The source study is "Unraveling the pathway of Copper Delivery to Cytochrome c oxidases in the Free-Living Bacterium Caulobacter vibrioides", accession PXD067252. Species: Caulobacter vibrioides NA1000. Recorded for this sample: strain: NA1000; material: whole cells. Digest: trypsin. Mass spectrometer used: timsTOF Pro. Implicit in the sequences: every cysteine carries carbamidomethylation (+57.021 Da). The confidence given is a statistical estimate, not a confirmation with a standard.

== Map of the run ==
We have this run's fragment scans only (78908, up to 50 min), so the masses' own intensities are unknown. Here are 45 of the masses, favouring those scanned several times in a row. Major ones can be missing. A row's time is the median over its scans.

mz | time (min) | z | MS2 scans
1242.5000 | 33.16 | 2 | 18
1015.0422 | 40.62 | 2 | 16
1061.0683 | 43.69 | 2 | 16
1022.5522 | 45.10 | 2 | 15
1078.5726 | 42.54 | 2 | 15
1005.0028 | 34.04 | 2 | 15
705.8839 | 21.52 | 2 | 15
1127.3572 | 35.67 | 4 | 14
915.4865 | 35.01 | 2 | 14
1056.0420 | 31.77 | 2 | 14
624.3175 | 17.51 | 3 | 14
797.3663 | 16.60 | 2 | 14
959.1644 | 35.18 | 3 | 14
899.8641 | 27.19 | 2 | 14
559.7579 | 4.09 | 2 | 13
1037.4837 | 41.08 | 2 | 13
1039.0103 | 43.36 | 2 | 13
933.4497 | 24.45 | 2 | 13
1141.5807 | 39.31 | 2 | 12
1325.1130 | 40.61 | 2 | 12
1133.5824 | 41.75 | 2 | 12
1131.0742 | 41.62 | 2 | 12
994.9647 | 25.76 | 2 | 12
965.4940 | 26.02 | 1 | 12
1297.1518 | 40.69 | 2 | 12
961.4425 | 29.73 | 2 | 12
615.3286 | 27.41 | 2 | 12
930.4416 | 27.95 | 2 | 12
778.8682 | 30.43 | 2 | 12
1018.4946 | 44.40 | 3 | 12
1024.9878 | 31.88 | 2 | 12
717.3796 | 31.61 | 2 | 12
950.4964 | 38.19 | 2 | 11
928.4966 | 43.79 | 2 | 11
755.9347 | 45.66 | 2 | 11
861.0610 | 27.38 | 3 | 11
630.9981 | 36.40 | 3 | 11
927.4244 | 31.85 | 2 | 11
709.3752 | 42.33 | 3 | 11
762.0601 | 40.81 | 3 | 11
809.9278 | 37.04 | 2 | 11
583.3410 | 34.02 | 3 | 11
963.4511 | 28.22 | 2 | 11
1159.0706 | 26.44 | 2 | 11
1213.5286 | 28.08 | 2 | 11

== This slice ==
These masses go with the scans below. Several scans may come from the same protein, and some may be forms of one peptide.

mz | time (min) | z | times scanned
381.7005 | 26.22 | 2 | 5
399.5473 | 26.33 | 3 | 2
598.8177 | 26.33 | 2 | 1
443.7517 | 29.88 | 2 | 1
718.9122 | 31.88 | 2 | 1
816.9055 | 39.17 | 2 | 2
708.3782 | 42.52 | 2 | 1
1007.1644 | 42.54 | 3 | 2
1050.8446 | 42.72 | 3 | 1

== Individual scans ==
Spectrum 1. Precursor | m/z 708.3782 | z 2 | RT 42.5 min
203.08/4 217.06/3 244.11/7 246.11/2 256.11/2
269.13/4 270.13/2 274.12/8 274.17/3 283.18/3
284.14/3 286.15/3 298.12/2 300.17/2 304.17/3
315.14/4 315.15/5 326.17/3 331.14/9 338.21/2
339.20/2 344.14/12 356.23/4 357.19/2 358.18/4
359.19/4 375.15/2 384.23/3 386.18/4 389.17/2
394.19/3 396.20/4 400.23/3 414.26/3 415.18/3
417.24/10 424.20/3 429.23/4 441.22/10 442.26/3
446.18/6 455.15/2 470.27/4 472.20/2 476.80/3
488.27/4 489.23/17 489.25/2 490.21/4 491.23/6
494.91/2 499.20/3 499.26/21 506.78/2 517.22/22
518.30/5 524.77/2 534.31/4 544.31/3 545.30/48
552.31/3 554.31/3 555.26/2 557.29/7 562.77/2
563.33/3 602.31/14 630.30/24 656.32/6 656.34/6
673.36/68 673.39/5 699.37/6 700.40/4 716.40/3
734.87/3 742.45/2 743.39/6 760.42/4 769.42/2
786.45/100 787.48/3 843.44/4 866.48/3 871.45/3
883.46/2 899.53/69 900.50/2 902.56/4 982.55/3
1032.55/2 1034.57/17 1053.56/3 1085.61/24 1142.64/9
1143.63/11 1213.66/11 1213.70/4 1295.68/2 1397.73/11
Top candidate: MAAGWILQGALER
Estimated probability: 0.99
Annotation: {"b2": 203.08, "int GW": 244.11, "b3-H2O": 256.11, "b3": 274.12, "y2-H2O": 286.15, "int WI": 300.17, "int AGW": 315.15, "b4": 331.14, "int GWI": 357.19, "int AAGW": 386.18, "y3": 417.24, "y4-H2O": 470.27, "y4": 488.27, "a5": 489.23, "b5-H2O": 499.20, "b5": 517.22, "y9-H2O++": 534.31, "y5": 545.30, "a6": 602.31, "b6": 630.30, "y6-NH3": 656.34, "y6": 673.36, "precursor-H2O++": 699.37, "b7": 743.39, "y7-NH3": 769.42, "y7": 786.45, "b8": 871.45, "y8": 899.53, "y9": 1085.61, "y10": 1142.64, "y11": 1213.66}

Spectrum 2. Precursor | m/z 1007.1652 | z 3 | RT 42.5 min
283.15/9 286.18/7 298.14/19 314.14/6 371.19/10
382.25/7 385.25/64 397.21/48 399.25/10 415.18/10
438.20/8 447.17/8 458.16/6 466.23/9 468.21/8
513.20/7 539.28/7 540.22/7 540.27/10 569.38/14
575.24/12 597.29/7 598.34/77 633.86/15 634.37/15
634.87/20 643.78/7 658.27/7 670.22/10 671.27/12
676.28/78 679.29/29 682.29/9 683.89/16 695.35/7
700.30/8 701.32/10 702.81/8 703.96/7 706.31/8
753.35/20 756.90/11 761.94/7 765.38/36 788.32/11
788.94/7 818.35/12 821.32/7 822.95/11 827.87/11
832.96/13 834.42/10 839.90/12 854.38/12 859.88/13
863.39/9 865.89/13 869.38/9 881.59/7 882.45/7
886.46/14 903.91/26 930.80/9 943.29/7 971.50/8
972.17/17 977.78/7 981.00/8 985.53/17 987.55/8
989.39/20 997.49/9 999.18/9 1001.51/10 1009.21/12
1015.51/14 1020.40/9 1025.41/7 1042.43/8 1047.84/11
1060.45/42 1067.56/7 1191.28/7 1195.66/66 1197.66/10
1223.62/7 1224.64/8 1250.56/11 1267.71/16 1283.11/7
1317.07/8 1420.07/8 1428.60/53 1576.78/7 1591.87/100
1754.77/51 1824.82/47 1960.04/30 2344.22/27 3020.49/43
Top candidate: TETDQTPDTAPEAAPEVAPIVSDDLAPLR
Estimated probability: 0.90
Annotation: {"int APE": 298.14, "b3-H2O": 314.14, "y3": 385.25, "int APEV": 397.21, "int TPDT": 415.18, "b4": 447.17, "int PEAAP": 466.23, "y5": 569.38, "b5": 575.24, "y11++": 598.34, "y12++": 633.86, "b6-H2O": 658.27, "b6": 676.28, "y16-H2O++": 822.95, "y8": 886.46, "y19-H2O++": 971.50, "y9": 985.53, "b9": 989.39, "b10-H2O": 1042.43, "b10": 1060.45, "y11": 1195.66, "b14": 1428.60, "y15": 1591.87, "b18": 1824.82, "y19": 1960.04, "y23": 2344.22}

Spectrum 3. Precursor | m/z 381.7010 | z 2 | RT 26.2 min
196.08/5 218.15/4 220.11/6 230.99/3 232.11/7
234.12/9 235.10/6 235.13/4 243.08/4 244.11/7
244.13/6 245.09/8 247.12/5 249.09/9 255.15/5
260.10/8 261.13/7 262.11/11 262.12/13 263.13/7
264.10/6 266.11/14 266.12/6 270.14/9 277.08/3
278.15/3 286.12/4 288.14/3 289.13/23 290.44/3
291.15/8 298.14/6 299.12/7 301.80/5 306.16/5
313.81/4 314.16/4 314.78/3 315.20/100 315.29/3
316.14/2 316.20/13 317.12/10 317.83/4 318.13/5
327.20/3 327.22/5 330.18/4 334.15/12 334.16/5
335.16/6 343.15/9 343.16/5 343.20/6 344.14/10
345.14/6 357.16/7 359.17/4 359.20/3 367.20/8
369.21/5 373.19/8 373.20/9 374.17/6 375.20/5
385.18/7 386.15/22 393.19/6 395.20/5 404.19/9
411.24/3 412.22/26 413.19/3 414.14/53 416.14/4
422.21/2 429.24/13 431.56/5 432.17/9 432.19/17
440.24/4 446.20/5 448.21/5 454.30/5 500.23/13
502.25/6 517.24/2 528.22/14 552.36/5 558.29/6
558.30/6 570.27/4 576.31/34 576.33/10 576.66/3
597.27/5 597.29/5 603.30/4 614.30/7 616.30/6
Top candidate: unassigned

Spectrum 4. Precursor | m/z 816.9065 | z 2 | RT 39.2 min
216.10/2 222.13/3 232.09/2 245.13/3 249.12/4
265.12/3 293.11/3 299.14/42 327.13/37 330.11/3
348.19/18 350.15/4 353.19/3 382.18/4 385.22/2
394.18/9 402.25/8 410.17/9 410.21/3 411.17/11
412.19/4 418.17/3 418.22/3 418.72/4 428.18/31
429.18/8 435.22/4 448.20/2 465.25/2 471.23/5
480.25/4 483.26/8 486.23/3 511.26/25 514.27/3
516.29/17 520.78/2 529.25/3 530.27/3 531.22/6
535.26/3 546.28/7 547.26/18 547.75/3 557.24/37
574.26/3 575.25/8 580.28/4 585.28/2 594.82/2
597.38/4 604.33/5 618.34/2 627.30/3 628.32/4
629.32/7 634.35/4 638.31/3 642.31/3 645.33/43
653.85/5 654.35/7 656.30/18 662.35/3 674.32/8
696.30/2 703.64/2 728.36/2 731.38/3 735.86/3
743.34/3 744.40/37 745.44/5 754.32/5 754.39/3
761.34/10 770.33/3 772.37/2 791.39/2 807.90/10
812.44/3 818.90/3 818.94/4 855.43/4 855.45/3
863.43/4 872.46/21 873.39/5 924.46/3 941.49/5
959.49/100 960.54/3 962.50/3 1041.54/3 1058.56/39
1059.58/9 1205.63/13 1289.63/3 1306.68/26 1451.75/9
Top candidate: YYTFVSQVENGLGR
Estimated probability: 0.99
Annotation: {"int SQ": 216.10, "int TF": 249.12, "a2": 299.14, "b2": 327.13, "int TFV": 348.19, "y4-NH3": 385.22, "y4": 402.25, "b3-H2O": 410.17, "b3": 428.18, "y9++": 480.25, "int YTFV": 511.26, "y5": 516.29, "y10-H2O++": 520.78, "a4": 547.26, "b4-H2O": 557.24, "b4": 575.25, "y6": 645.33, "y12++": 653.85, "y12++ 13C": 654.35, "b5-H2O": 656.30, "b5": 674.32, "b6-H2O": 743.34, "y7": 744.40, "b6": 761.34, "precursor-H2O++": 807.90, "y8-NH3": 855.43, "y8": 872.46, "y9-H2O": 941.49, "y9": 959.49, "y10-NH3": 1041.54, "y10": 1058.56, "y11": 1205.63, "y12": 1306.68, "y13-H2O": 1451.75}

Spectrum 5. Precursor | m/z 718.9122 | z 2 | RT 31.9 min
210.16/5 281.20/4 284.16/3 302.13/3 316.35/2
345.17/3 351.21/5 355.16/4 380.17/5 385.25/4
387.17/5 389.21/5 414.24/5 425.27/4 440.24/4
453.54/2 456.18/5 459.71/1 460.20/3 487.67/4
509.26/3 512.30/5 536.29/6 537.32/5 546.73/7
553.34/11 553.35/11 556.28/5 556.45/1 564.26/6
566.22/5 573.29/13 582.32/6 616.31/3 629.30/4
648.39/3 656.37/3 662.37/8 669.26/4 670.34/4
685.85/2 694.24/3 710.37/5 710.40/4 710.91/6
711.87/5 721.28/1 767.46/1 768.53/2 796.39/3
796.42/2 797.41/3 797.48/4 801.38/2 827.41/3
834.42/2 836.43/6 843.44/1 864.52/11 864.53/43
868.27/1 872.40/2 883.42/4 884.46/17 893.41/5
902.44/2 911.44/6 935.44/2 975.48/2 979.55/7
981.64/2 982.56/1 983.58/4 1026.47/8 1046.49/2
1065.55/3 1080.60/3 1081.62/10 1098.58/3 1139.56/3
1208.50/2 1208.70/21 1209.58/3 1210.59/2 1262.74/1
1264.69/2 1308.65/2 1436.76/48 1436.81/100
Top candidate: LDKTDPTLPAPLR
Estimated probability: 0.99
Annotation: {"int DKT": 345.17, "y3": 385.25, "int DKTD": 460.20, "y5": 553.34, "b5": 573.29, "y12++": 662.37, "b6": 670.34, "precursor-NH3++": 710.40, "y7": 767.46, "y8": 864.53, "b8": 884.46, "y9": 979.55, "y10": 1080.60, "y11": 1208.70, "precursor": 1436.81}

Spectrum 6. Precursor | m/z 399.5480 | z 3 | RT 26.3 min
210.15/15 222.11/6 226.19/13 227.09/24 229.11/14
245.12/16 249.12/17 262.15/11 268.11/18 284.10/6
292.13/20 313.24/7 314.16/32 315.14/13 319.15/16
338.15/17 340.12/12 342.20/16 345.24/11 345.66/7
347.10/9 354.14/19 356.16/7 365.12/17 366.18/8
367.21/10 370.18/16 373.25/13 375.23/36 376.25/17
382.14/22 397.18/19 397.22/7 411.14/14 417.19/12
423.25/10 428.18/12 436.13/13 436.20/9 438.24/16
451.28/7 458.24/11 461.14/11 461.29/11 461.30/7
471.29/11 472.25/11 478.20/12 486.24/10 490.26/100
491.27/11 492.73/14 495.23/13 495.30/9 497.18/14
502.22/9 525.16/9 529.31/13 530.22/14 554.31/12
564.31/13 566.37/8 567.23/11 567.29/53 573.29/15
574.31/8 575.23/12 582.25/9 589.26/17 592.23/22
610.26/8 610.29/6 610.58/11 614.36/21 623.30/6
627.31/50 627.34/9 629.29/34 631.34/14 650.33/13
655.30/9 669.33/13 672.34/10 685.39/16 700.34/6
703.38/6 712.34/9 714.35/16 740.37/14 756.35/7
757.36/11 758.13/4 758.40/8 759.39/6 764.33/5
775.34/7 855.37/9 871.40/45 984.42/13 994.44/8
Top candidate: VLIDEHDISR
Estimated probability: 0.99
Annotation: {"y2-NH3": 245.12, "y2": 262.15, "y5++": 314.16, "int LID": 342.20, "int HDI": 366.18, "y3": 375.23, "int DEH": 382.14, "y7++": 436.20, "y4-H2O": 472.25, "y4": 490.26, "y8++": 492.73, "y5-NH3": 610.29, "y5": 627.31, "y6": 756.35, "y7": 871.40}

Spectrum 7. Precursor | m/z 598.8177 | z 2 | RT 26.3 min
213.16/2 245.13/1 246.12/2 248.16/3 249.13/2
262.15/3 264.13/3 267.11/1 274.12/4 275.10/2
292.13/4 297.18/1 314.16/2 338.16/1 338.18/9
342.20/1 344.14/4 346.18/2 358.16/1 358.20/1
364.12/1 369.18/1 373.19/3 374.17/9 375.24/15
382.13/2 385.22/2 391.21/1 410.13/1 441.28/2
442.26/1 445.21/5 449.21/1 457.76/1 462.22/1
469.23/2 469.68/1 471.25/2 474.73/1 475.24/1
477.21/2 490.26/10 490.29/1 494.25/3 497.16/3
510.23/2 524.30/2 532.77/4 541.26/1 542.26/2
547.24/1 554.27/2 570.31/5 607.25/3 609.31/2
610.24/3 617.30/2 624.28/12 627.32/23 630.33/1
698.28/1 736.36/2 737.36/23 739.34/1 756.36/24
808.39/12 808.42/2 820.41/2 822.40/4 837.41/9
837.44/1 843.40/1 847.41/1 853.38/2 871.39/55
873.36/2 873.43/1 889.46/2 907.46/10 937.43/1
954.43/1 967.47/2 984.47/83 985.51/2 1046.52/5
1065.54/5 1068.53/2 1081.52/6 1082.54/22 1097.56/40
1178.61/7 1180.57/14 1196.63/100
The same neutral mass as scan 6, at another charge and at about the same time. Recurring here: scan 6's y2, y3, y4, y5, y5++, y6 and y7.
Top candidate: VLIDEHDISR
Estimated probability: 0.99
Annotation: {"b2": 213.16, "y2": 262.15, "int EH": 267.11, "y5++": 314.16, "int IDE": 358.16, "int DEH-H2O": 364.12, "y3": 375.24, "int DEH": 382.13, "int LIDE": 471.25, "y4": 490.26, "b5": 570.31, "y5-H2O": 609.31, "y5": 627.32, "y6-NH3": 739.34, "y6": 756.36, "b7": 822.40, "y7-H2O": 853.38, "y7": 871.39, "y8": 984.47, "y9": 1097.56, "precursor": 1196.63}
Looks chimeric with: QYVAINGDYR (2+), giving y2 338.18, y4 510.23, y5 624.28, y6 737.36, y7 808.39, y8 907.46

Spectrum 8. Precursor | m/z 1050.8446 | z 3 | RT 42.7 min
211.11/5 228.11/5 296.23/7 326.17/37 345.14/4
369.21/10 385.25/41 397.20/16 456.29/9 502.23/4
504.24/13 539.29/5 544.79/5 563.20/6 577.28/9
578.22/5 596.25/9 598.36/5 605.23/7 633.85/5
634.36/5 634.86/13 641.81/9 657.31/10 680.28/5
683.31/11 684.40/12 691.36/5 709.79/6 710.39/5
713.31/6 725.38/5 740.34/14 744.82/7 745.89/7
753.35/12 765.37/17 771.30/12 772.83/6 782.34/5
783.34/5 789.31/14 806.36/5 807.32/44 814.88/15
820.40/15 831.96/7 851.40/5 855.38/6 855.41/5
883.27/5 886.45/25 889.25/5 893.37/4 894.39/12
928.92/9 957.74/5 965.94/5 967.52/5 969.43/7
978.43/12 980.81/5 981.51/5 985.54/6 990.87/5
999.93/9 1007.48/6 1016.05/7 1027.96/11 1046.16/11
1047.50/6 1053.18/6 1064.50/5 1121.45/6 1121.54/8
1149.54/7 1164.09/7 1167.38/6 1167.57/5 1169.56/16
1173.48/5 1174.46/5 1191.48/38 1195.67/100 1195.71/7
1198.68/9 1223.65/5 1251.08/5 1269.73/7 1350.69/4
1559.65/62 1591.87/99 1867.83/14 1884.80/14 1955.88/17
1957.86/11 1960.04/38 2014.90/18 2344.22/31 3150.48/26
Relative to scan 2, the neutral mass is about 131.04 Da heavier. Shared peaks include that scan's y3, y8, y9, y11, y12++, y15, y19 and y23. Shifted by that mass: scan 2's b6 to 807.32 (b7 here), b10 to 1191.48 (b11 here), b14 to 1559.65 (b15 here), b18 to 1955.88 (b19 here).
Top candidate: MTETDQTPDTAPEAAPEVAPIVSDDLAPLR
Estimated probability: 0.90
Annotation: {"int PEV": 326.17, "y3": 385.25, "int APEV": 397.20, "y4": 456.29, "b5": 578.22, "y12++": 633.85, "y6": 684.40, "b7-H2O": 789.31, "b7": 807.32, "y16++": 831.96, "y8": 886.45, "y9-H2O": 967.52, "y9": 985.54, "y20++": 1016.05, "y23-NH3++": 1164.09, "b11-H2O": 1173.48, "b11-NH3": 1174.46, "b11": 1191.48, "y11": 1195.67, "b15": 1559.65, "y15": 1591.87, "b18": 1884.80, "b19": 1955.88, "y19": 1960.04, "y23": 2344.22}

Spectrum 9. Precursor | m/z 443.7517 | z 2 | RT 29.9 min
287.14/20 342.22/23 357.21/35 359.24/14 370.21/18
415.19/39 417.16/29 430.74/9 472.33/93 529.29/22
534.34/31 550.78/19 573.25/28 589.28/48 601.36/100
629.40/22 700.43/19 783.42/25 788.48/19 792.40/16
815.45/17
Top candidate: ADVELLAR
Estimated probability: 0.99
Annotation: {"y3": 359.24, "b4": 415.19, "y4": 472.33, "y5": 601.36, "y6": 700.43, "y7": 815.45}

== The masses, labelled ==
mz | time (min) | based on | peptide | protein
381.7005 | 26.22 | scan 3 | unlabelled | -
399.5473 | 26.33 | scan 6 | VLIDEHDISR | CCNA_02521
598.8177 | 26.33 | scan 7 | VLIDEHDISR | CCNA_02521
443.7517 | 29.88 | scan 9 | ADVELLAR | aroK
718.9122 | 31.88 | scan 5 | LDKTDPTLPAPLR | chrR
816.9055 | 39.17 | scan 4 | YYTFVSQVENGLGR | HipB-family transcriptional regulator (A0A0H3C9Z6)
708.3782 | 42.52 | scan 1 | MAAGWILQGALER | CCNA_02521
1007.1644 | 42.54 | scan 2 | TETDQTPDTAPEAAPEVAPIVSDDLAPLR | aroK
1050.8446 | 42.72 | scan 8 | MTETDQTPDTAPEAAPEVAPIVSDDLAPLR | aroK

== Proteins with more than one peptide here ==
- Scans 1, 6 and 7: 2 peptides of Putative pre-16S rRNA nuclease (CCNA_02521, B8GZJ7). These scans cover residues 121-130 and 140-152 of its 156 residues.
- Scans 2, 8 and 9: 3 peptides of Shikimate kinase (aroK, B8H331). These scans cover residues 1-30 and 132-139 of its 200 residues.